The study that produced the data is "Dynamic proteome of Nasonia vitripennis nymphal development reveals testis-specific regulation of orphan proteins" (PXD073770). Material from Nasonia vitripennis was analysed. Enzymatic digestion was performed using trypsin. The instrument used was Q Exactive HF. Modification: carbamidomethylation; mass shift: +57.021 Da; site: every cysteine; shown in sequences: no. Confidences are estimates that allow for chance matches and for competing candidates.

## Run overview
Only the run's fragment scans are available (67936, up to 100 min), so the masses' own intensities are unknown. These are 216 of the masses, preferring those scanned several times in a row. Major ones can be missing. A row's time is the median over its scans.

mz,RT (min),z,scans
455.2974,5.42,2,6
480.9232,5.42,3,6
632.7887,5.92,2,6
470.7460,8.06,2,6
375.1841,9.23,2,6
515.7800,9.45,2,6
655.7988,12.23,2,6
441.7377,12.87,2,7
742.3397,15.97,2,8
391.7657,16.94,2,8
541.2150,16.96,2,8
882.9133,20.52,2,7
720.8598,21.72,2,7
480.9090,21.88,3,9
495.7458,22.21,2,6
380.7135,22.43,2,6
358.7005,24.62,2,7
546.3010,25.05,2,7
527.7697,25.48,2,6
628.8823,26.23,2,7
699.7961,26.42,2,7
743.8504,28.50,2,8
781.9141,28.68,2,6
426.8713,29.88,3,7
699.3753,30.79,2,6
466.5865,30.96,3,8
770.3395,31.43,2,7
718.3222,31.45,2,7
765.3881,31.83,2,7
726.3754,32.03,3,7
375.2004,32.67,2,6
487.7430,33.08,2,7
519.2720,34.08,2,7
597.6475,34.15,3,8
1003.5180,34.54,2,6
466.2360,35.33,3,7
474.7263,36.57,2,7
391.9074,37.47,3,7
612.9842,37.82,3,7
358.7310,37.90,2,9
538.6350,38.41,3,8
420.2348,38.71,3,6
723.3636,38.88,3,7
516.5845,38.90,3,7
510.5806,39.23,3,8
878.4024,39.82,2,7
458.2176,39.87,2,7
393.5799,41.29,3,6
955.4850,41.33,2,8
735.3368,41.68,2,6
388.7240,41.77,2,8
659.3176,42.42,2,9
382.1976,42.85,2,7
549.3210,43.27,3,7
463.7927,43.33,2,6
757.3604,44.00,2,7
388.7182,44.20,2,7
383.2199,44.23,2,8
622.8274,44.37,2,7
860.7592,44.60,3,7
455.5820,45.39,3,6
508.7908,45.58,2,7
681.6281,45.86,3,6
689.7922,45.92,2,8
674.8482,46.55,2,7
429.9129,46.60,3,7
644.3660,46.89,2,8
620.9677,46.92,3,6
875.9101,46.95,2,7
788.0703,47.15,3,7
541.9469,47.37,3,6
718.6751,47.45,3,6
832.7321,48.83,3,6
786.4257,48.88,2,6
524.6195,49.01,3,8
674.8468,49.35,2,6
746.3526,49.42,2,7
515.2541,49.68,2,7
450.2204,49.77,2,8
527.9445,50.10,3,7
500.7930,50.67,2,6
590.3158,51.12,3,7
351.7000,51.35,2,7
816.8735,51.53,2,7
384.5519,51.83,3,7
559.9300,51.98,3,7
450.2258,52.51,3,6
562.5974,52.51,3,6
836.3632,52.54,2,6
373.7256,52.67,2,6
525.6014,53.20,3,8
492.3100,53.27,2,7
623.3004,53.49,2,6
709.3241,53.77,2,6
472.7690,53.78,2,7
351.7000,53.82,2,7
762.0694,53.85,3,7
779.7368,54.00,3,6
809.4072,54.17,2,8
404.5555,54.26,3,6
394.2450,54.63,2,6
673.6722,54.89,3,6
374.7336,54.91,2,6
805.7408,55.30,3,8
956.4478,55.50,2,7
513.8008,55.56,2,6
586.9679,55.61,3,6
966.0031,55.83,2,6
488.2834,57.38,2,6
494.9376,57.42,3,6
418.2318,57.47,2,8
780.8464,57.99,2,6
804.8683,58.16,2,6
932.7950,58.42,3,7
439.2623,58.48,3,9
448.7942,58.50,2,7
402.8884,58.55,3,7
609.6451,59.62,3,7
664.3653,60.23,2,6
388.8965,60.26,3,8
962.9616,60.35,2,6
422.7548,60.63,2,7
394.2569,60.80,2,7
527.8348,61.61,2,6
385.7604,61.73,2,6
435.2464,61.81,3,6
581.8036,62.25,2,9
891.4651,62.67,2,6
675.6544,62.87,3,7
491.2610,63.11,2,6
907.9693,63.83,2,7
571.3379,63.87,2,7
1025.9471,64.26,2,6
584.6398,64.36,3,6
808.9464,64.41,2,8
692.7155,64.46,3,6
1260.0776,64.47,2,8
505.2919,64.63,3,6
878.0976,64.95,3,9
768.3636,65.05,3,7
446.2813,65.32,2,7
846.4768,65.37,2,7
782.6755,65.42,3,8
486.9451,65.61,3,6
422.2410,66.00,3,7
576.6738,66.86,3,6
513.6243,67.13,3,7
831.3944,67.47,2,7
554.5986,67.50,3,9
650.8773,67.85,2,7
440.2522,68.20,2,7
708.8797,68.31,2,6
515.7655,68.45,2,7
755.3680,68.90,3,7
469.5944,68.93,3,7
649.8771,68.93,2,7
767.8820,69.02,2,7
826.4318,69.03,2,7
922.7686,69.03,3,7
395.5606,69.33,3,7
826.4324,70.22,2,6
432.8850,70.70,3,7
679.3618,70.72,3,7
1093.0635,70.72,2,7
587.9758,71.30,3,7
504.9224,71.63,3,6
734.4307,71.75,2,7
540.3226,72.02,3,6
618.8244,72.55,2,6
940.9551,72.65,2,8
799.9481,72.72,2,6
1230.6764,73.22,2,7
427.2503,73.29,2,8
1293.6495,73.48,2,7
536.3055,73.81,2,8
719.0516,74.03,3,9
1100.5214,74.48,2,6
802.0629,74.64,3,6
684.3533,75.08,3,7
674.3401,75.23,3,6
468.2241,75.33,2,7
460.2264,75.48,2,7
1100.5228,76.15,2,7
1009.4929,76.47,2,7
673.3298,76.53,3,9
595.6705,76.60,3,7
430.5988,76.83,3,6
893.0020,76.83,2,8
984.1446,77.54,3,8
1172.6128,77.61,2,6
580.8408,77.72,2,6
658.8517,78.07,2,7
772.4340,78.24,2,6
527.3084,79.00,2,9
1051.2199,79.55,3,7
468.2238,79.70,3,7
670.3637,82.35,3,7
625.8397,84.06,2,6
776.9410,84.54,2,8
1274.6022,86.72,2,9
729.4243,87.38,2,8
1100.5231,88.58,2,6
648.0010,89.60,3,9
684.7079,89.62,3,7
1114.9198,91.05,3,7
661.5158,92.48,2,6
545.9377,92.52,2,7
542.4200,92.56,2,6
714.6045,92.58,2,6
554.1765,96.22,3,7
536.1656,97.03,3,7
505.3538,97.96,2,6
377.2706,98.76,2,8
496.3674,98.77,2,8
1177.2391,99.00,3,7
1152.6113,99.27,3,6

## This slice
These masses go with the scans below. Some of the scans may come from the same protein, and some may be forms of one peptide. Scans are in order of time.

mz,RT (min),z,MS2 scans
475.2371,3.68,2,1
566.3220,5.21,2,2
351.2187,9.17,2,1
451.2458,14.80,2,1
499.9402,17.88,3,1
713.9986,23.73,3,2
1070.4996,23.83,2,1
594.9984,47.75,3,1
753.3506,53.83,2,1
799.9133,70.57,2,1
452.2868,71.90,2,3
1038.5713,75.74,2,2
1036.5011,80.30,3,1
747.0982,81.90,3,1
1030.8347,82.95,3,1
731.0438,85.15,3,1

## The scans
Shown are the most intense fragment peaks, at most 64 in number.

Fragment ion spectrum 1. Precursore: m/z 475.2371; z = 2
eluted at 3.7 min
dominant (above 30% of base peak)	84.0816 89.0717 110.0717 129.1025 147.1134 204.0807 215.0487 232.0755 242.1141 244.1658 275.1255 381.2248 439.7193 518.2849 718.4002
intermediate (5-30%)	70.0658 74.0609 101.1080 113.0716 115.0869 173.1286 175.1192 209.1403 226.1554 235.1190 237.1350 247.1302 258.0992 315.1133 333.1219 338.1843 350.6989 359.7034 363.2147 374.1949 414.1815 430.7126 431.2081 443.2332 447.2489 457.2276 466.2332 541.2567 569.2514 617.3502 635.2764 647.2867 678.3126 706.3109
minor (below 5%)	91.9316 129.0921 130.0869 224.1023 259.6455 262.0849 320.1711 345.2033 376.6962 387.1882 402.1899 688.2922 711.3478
Interpretation: ACTVHHPK (99%)
Ion assignments: 244.17: y2, 718.40: y6, 129.10: y1-H2O, 232.08: b2, 275.13: HH internal, 381.22: y3, 110.07: imm H, 439.72: y7^2+, 204.08: a2, 84.08: imm K-NH3, 518.28: y4, 147.11: y1, 617.35: y5, 226.16: y2-H2O, 569.25: b5, 706.31: b6, 374.19: VHH internal, 338.18: TVH internal, 350.70: y6-H2O^2+, 315.11: b3-H2O, 237.14: VH internal, 541.26: a5, 678.31: a6, 235.12: HP internal, 431.21: y7-NH3^2+, 209.14: VH-CO internal, 363.21: y3-H2O, 430.71: y7-H2O^2+, 333.12: b3, 359.70: y6^2+, 70.07: imm P, 247.13: HH-CO internal, 74.06: imm T, 101.11: imm K, 414.18: b4-H2O, 466.23: p-H2O^2+, 130.09: y1-NH3, 320.17: TVH-H2O internal, 259.65: y4^2+, 262.08: CT internal

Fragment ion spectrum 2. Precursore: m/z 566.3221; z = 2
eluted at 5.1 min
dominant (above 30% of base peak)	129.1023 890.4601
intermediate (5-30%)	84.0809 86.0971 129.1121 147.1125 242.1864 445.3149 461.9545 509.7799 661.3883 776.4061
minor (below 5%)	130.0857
Interpretation: IKNDTDKAVK (99%)
Ion assignments: 129.10: y1-H2O, 890.46: y8, 509.78: y9^2+, 147.11: y1, 242.19: b2, 86.10: imm L/I, 776.41: y7, 445.31: y4, 661.39: y6, 84.08: imm K-NH3, 130.09: y1-NH3

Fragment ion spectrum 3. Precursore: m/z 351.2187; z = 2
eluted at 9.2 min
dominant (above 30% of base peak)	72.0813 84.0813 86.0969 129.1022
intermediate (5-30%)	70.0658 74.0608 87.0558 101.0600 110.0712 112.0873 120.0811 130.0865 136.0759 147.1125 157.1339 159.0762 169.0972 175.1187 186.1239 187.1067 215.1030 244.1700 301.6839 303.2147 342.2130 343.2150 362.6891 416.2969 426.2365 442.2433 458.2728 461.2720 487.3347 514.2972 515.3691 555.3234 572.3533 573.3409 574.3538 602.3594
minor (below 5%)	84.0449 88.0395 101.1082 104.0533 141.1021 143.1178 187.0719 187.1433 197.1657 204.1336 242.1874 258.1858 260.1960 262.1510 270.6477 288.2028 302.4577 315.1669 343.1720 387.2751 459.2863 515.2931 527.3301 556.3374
Interpretation: KNLAAGK (35%); or KPSGKGK (20%); or another sequence or form (45%)
The evidence is split between these peptides.
Ion assignments, assuming the first: 84.08: imm K-NH3, 129.10: y1-H2O, 86.10: imm L/I, 147.11: y1, 130.09: y1-NH3, 187.11: y2-NH3, 342.21: p-H2O^2+, 186.12: y2-H2O, 555.32: b6, 87.06: imm N, 101.11: a1, 204.13: y2, 459.29: y5, 527.33: a6

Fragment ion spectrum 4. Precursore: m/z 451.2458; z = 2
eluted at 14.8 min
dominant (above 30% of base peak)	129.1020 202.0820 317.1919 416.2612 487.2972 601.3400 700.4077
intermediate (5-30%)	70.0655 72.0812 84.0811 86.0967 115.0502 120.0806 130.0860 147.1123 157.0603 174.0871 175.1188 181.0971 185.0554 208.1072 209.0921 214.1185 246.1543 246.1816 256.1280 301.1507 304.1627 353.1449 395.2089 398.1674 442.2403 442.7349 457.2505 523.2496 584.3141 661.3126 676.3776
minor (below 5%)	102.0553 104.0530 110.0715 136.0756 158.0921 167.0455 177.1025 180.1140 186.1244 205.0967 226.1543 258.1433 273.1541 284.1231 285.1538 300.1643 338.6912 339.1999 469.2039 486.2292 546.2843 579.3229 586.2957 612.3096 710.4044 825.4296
Interpretation: SNVNAVAAR (99%)
Ion assignments: 202.08: b2, 601.34: y6, 487.30: y5, 700.41: y7, 416.26: y4, 317.19: y3, 175.12: y1, 442.73: p-NH3^2+, 72.08: imm V, 442.24: p-H2O^2+, 185.06: b2-NH3, 301.15: b3, 174.09: a2, 214.12: NV internal, 246.15: y2, 584.31: y6-NH3, 398.17: b4-NH3, 285.15: VNA internal, 158.09: y1-NH3, 486.23: b5, 273.15: a3, 186.12: NV-CO internal, 284.12: b3-NH3, 469.20: b5-NH3, 300.16: y3-NH3

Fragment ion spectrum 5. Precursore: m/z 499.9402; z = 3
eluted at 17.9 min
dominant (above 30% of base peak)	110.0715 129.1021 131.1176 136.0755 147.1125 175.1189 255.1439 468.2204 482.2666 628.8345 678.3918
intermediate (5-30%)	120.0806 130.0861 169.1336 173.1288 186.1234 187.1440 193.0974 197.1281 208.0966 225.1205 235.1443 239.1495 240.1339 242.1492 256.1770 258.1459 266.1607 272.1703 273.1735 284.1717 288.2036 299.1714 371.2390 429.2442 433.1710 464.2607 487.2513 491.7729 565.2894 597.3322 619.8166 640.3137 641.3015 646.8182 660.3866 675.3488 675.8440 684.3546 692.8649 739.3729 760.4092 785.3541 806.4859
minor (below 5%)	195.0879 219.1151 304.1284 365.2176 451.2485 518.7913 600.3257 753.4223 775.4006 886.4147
Interpretation: LQGYTEKPVPTHK (99%)
Ion assignments: 129.10: y1-H2O, 678.39: y6, 628.83: y11^2+, 482.27: y4, 136.08: imm Y, 147.11: y1, 110.07: imm H, 242.15: b2, 684.35: y12-NH3^2+, 130.09: y1-NH3, 225.12: b2-NH3, 284.17: y2, 464.26: y4-H2O, 660.39: y6-H2O, 806.49: y7, 692.86: y12^2+, 266.16: y2-H2O, 299.17: b3, 518.79: y9^2+, 600.33: y10^2+

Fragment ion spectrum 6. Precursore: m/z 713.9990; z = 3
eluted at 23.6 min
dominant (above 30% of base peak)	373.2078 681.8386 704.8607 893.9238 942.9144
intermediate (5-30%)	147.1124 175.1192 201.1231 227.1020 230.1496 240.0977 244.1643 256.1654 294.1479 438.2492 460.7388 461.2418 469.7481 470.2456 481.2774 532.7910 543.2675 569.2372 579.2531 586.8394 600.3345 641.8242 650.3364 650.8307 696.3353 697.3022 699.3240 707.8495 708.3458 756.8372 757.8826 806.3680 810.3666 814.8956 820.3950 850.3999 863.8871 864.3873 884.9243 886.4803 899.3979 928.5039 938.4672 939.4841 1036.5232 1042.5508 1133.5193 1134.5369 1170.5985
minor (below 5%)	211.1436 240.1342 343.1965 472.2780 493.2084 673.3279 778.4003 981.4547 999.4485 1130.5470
Interpretation: AAISADVDSSDKSDAKPAS(ph)PK (95%)
Ion assignments: 893.92: y18-H3PO4^2+, 942.91: y18^2+, 850.40: y17-H3PO4^2+, 147.11: y1, 579.25: y5, 244.16: y2, 864.39: y16^2+ isotope, 899.40: y17^2+, 814.90: y16-H3PO4^2+, 650.34: y13-H3PO4^2+, 756.84: y14^2+, 481.28: y5-H3PO4, 863.89: y16^2+, 707.85: y14-H3PO4^2+, 806.37: y15^2+, 699.32: y13^2+, 256.17: b3, 343.20: b4, 999.45: y19^2+

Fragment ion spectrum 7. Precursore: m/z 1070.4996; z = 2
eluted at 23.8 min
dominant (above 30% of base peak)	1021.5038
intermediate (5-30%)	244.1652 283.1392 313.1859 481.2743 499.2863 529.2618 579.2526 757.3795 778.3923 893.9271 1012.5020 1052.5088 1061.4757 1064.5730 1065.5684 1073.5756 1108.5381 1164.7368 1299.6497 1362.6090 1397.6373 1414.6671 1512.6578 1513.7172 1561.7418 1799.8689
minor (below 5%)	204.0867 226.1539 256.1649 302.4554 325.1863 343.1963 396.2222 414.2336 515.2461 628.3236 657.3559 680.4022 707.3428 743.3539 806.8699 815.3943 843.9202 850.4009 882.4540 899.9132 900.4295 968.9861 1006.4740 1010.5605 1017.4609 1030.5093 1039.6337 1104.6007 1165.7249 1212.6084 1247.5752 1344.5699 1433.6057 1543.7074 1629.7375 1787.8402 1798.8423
The same neutral mass as scan 6, at another charge and at about the same time. Shared peaks include that scan's b3, b4, y2 and y5.
Interpretation: AAISADVDSSDKSDAKPAS(ph)PK (99%)
Ion assignments: 1021.50: p-H3PO4^2+, 579.25: y5, 1561.74: b16, 1362.61: b14, 481.27: y5-H3PO4, 244.17: y2, 778.39: y7, 529.26: b6, 1414.67: y14-H3PO4, 1061.48: p-H2O^2+, 1299.65: y13-H3PO4, 1397.64: y13, 1108.54: y10, 893.93: y18-H3PO4^2+, 1512.66: y14, 313.19: y3-H3PO4, 757.38: y15-H3PO4^2+, 1543.71: b16-H2O, 680.40: y7-H3PO4, 628.32: b7, 256.16: b3, 743.35: b8, 1010.56: y10-H3PO4, 226.15: y2-H2O, 396.22: b5-H2O, 1798.84: b19-H3PO4, 325.19: b4-H2O, 850.40: y17-H3PO4^2+, 1212.61: y12-H3PO4, 343.20: b4, 899.91: b19-H3PO4^2+, 707.34: y6, 1247.58: b13, 414.23: b5

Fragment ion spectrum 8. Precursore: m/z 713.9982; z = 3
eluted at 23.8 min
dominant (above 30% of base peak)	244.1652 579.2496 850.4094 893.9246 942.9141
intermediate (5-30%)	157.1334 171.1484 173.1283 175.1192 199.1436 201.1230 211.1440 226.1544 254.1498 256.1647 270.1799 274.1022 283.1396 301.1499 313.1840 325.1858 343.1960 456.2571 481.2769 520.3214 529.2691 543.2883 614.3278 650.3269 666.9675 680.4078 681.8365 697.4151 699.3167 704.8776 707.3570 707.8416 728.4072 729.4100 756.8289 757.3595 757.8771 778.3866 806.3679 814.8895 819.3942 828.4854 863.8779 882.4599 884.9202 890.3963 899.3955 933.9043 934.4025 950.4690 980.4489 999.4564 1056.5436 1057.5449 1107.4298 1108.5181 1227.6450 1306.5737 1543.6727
The same precursor as scan 6 and at about the same time. Shared peaks include scan 6's y5, y13^2+, y14^2+, y15^2+, y16^2+, y17^2+, y18^2+ and y19^2+.
Interpretation: AAISADVDSSDKSDAKPAS(ph)PK (98%)
Ion assignments: 893.92: y18-H3PO4^2+, 942.91: y18^2+, 850.41: y17-H3PO4^2+, 244.17: y2, 579.25: y5, 814.89: y16-H3PO4^2+, 899.40: y17^2+, 863.88: y16^2+, 806.37: y15^2+, 256.16: b3, 481.28: y5-H3PO4, 707.84: y14-H3PO4^2+, 201.12: IS internal, 756.83: y14^2+, 999.46: y19^2+, 950.47: y19-H3PO4^2+, 699.32: y13^2+, 274.10: SAD internal, 934.40: y18-NH3^2+, 343.20: b4, 778.39: y7, 933.90: y18-H2O^2+, 650.33: y13-H3PO4^2+, 325.19: b4-H2O, 980.45: y9, 173.13: IS-CO internal, 882.46: y9-H3PO4, 226.15: y2-H2O, 529.27: b6, 313.18: y3-H3PO4, 680.41: y7-H3PO4, 890.40: y17-H2O^2+, 707.36: y6

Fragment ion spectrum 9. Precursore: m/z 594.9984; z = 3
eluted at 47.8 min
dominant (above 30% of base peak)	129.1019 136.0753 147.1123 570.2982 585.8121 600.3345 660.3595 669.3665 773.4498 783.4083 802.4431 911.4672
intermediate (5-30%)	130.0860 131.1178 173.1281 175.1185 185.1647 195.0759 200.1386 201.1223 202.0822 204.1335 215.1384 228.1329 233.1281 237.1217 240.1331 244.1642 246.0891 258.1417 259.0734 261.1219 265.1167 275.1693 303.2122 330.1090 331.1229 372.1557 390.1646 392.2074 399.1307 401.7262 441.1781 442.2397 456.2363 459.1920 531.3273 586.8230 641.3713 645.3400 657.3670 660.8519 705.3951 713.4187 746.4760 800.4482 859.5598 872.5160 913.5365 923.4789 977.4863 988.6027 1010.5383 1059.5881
Interpretation: GRIDQVNQVLELDRK (99%)
Ion assignments: 773.45: y6, 660.36: y5, 129.10: y1-H2O, 570.30: b5, 911.47: b8, 669.37: b6, 147.11: y1, 783.41: b7, 456.24: b8^2+, 872.52: y7, 531.33: y4, 130.09: y1-NH3, 303.21: y2, 442.24: b4, 1010.54: b9, 392.21: b7^2+, 641.37: a6

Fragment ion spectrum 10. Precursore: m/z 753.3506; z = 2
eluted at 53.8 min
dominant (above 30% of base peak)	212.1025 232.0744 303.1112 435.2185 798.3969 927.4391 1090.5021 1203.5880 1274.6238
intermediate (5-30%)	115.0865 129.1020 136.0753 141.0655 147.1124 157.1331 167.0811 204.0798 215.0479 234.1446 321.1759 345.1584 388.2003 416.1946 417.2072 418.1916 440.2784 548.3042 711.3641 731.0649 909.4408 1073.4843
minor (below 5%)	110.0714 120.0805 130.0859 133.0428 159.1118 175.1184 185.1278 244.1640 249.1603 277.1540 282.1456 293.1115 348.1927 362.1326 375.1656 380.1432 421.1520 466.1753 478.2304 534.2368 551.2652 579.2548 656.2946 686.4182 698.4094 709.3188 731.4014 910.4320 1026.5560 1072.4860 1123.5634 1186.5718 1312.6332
Interpretation: ACALYESYINSSK (99%)
Ion assignments: 303.11: b3, 1090.50: y9, 232.07: b2, 927.44: y8, 798.40: y7, 435.22: y4, 1274.62: y11, 1203.59: y10, 204.08: a2, 548.30: y5, 136.08: imm Y, 711.36: y6, 416.19: b4, 129.10: y1-H2O, 345.16: CAL internal, 388.20: a4, 321.18: y3, 147.11: y1, 234.14: y2, 1073.48: y9-NH3, 417.21: y4-H2O, 418.19: y4-NH3, 157.13: AL-CO internal, 293.11: YE internal, 380.14: YES internal, 185.13: AL internal, 1072.49: y9-H2O, 130.09: y1-NH3, 362.13: YES-H2O internal, 133.04: imm C(cam), 348.19: ALY internal, 709.32: y12-NH3^2+, 579.25: b5, 249.16: LY-CO internal, 551.27: a5, 478.23: SYIN internal, 277.15: LY internal

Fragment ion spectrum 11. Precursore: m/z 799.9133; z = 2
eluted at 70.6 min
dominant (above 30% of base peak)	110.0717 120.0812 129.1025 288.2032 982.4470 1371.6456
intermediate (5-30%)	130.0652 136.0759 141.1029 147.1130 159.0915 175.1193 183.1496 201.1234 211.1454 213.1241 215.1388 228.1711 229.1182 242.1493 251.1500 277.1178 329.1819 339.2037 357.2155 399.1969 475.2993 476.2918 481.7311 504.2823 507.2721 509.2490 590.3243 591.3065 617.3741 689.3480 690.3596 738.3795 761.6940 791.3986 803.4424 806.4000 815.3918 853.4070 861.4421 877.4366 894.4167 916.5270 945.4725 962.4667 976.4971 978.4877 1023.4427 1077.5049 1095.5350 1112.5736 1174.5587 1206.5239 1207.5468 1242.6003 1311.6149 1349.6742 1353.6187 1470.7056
Interpretation: KVEFLEDFSTDIR (90%)
Ion assignments: 288.20: y2, 120.08: imm F, 1371.65: y11, 982.45: y8, 175.12: y1, 1095.54: b9, 738.38: y6, 1242.60: y10, 853.41: y7, 1311.61: b11, 1470.71: y12, 591.31: y5, 357.22: b3, 228.17: b2, 791.40: p-NH3^2+, 504.28: b4, 339.20: b3-H2O, 201.12: VE-CO internal, 861.44: b7, 617.37: b5, 229.12: VE internal, 211.15: b2-NH3, 277.12: EF internal

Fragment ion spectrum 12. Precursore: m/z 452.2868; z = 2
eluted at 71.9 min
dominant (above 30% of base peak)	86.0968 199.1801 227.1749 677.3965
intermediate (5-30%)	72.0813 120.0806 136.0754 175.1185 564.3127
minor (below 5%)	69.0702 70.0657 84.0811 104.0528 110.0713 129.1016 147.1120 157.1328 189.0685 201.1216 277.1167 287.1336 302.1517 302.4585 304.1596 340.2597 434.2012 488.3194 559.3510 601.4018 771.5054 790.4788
Interpretation: IIILFER (99%)
Ion assignments: 86.10: imm L/I, 199.18: a2, 677.40: y5, 227.17: b2, 564.31: y4, 175.12: y1, 120.08: imm F, 790.48: y6, 434.20: y3-NH3, 340.26: b3, 287.13: y2-NH3, 304.16: y2, 277.12: FE internal
Probably mixed in: MGLLTVLR [z=2] - 189.07: b2, 302.15: b3, 488.32: y4, 601.40: y5, 771.51: y7

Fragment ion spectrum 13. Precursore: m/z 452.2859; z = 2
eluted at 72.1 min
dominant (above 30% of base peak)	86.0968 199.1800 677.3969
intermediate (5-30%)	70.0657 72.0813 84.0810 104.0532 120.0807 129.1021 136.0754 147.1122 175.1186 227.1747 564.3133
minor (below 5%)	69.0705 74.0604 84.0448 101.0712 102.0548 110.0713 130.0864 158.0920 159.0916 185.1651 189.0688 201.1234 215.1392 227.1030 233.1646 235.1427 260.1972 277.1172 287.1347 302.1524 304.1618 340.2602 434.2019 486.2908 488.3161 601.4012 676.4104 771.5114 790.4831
Same precursor as scan 12 and at about the same time. Shared peaks include scan 12's b2, b3, y1, y2, y4, y5 and y6.
Interpretation: IIILFER (99%)
Ion assignments: 86.10: imm L/I, 199.18: a2, 677.40: y5, 227.17: b2, 564.31: y4, 175.12: y1, 120.08: imm F, 84.04: imm E-H2O, 790.48: y6, 102.05: imm E, 434.20: y3-NH3, 287.13: y2-NH3, 340.26: b3, 277.12: FE internal, 158.09: y1-NH3, 304.16: y2
Probably mixed in: MGLLTVLR [z=2] - 189.07: b2, 302.15: b3, 488.32: y4, 601.40: y5, 771.51: y7

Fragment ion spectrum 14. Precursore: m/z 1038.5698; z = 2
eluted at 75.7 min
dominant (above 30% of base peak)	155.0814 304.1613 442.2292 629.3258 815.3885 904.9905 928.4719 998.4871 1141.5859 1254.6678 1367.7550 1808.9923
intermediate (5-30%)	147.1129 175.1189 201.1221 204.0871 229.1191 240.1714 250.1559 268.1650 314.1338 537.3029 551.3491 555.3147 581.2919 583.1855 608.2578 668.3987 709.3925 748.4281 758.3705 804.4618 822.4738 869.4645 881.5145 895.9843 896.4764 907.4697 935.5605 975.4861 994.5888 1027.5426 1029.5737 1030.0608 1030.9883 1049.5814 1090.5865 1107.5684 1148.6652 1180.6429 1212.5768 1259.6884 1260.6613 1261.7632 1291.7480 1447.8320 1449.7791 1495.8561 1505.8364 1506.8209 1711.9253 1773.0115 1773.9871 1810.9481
Interpretation: no peptide assigned

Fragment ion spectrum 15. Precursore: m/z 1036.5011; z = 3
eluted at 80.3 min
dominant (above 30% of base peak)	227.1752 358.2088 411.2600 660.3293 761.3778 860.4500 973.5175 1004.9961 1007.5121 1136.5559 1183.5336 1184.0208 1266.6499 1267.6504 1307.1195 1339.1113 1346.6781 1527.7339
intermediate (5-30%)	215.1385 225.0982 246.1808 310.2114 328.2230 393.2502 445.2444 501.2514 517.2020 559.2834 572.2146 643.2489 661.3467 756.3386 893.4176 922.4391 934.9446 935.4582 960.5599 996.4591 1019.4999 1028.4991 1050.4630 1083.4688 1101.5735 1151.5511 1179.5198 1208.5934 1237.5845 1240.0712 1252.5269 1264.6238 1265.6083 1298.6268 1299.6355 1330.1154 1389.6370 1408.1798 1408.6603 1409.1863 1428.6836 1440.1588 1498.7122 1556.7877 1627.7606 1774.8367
Interpretation: LLTTPTLGYM(ox)SHFESFQEFVTTNSPNK isolated at M+2 (98%)
Ion assignments: 1339.11: y23^2+, 227.18: b2, 761.38: y7, 1007.51: y9, 411.26: b4-H2O, 1307.12: y23-CH4SO^2+, 860.45: y8, 358.21: y3, 1136.56: y10, 1183.53: y20^2+, 660.33: y6, 310.21: b3-H2O, 1498.71: y13, 1264.62: y11, 328.22: b3, 225.10: SH internal, 1440.16: y25^2+, 445.24: y4, 1330.12: y23-H2O^2+, 559.28: y5, 1240.07: y21^2+, 1774.84: y15, 215.14: LT internal, 1627.76: y14, 1389.64: y24^2+, 1265.61: b22-NH3^2+

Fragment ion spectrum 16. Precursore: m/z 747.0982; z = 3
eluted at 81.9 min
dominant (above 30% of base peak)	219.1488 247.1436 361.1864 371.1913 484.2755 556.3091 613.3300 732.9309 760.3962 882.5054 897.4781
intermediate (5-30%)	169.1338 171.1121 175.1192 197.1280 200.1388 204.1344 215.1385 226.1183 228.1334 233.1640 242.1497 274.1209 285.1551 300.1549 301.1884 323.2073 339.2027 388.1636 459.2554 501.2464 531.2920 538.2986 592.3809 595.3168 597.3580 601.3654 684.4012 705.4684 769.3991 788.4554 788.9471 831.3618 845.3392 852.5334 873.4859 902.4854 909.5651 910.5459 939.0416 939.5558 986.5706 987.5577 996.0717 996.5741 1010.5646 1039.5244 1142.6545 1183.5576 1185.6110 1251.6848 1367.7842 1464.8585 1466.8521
Interpretation: unknown

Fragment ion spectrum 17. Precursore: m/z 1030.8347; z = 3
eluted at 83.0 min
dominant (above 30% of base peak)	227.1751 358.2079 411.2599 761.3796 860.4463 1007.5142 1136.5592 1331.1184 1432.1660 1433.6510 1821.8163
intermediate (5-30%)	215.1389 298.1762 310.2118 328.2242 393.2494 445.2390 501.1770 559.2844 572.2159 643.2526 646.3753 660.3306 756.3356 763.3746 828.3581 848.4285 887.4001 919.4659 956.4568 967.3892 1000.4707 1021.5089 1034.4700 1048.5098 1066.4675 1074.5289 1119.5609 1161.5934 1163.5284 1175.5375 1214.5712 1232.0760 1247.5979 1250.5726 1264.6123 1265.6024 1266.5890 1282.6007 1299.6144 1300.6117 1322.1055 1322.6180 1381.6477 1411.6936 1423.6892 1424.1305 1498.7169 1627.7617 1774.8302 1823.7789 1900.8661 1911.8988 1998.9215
Interpretation: LLTTPTLGYMSHFESFQEFVTTNSPNK isolated at M+1 (99%)
Ion assignments: 1331.12: y23^2+, 761.38: y7, 227.18: b2, 1007.51: y9, 411.26: b4-H2O, 358.21: y3, 860.45: y8, 1432.17: y25^2+, 1136.56: y10, 1175.54: y20^2+, 1498.72: y13, 660.33: y6, 310.21: b3-H2O, 1322.62: y23-NH3^2+, 1264.61: y11, 1774.83: y15, 1381.65: y24^2+, 1627.76: y14, 328.22: b3, 445.24: y4, 559.28: y5, 1411.69: y12, 956.46: y16^2+, 1232.08: y21^2+, 1282.60: y22^2+, 1322.11: y23-H2O^2+, 1998.92: y17, 1911.90: y16, 215.14: LT internal, 1247.60: y11-NH3

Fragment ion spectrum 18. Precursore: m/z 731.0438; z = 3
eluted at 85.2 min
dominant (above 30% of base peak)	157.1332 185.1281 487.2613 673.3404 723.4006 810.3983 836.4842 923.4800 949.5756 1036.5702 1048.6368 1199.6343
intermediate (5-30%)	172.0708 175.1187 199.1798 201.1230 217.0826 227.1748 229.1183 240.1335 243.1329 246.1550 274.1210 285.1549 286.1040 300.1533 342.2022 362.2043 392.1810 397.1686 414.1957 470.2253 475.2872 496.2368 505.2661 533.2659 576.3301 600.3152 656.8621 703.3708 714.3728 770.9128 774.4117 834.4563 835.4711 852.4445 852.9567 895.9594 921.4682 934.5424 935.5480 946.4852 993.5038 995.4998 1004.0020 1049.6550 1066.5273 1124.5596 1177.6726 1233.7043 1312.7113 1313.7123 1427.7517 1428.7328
Interpretation: ALDTSYLDLYLIHWPGASR (99%)
Ion assignments: 157.13: a2, 810.40: y7, 487.26: y5, 673.34: y6, 185.13: b2, 923.48: y8, 1036.57: y9, 1199.63: y10, 714.37: y12^2+, 199.18: LI-CO internal, 1004.00: y17^2+, 946.49: y16^2+, 300.15: b3, 770.91: y13^2+, 852.44: y14^2+, 229.12: LD internal, 1427.75: y12, 175.12: y1, 392.18: YLD internal, 895.96: y15^2+, 995.50: y17-NH3^2+, 656.86: y11^2+, 217.08: DT internal, 600.32: y10^2+, 227.17: LI internal, 505.27: YLDL internal, 342.20: LDL internal, 201.12: LD-CO internal, 1313.71: y11 isotope, 1312.71: y11, 470.23: b5-H2O
Probably mixed in: GNLEVLLFTLQSK [z=2] - 172.07: b2, 285.15: b3, 362.20: y3, 414.20: b4, 475.29: y4, 576.33: y5, 723.40: y6, 836.48: y7, 949.58: y8, 1048.64: y9, 1177.67: y10

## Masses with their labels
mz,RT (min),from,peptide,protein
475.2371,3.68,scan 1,ACTVHHPK,Pre-mRNA-processing factor 39 (A0A7M7J4K8)
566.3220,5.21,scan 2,IKNDTDKAVK,Pre-mRNA-processing factor 39 (A0A7M7J4K8)
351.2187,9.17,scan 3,KNLAAGK (only a guess),"Probable Ufm1-specific protease 2 (A0A7M7G4X5), if the peptide is right"
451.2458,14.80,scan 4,SNVNAVAAR,Pre-mRNA-processing factor 39 (A0A7M7J4K8)
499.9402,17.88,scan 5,LQGYTEKPVPTHK,Probable Ufm1-specific protease 2 (A0A7M7G4X5)
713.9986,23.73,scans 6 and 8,AAISADVDSSDKSDAKPAS(ph)PK,Pre-mRNA-processing factor 39 (A0A7M7J4K8)
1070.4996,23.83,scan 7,AAISADVDSSDKSDAKPAS(ph)PK,Pre-mRNA-processing factor 39 (A0A7M7J4K8)
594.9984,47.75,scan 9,GRIDQVNQVLELDRK,COP9 signalosome complex subunit 2 (A0A7M7GLA0)
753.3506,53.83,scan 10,ACALYESYINSSK,Pre-mRNA-processing factor 39 (A0A7M7J4K8)
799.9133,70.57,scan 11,KVEFLEDFSTDIR,Pre-mRNA-processing factor 39 (A0A7M7J4K8)
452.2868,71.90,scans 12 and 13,IIILFER,Pre-mRNA-processing factor 39 (A0A7M7J4K8)
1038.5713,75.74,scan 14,unknown,-
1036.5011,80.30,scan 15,LLTTPTLGYM(ox)SHFESFQEFVTTNSPNK isolated at M+2,Pre-mRNA-processing factor 39 (A0A7M7J4K8)
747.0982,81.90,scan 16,unknown,-
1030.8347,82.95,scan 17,LLTTPTLGYMSHFESFQEFVTTNSPNK isolated at M+1,Pre-mRNA-processing factor 39 (A0A7M7J4K8)
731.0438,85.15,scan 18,ALDTSYLDLYLIHWPGASR,NADP-dependent oxidoreductase domain-containing protein (A0A7M7H2X1)

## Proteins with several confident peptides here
- Scans 1, 2, 4, 6, 7, 8, 10, 11, 12, 13, 15 and 17: 8 peptides of Pre-mRNA-processing factor 39 (A0A7M7J4K8). These scans cover residues 470-490, 644-670, 733-741, 782-788, 825-832, 887-899, 918-927 and 986-998 of its 1119 residues.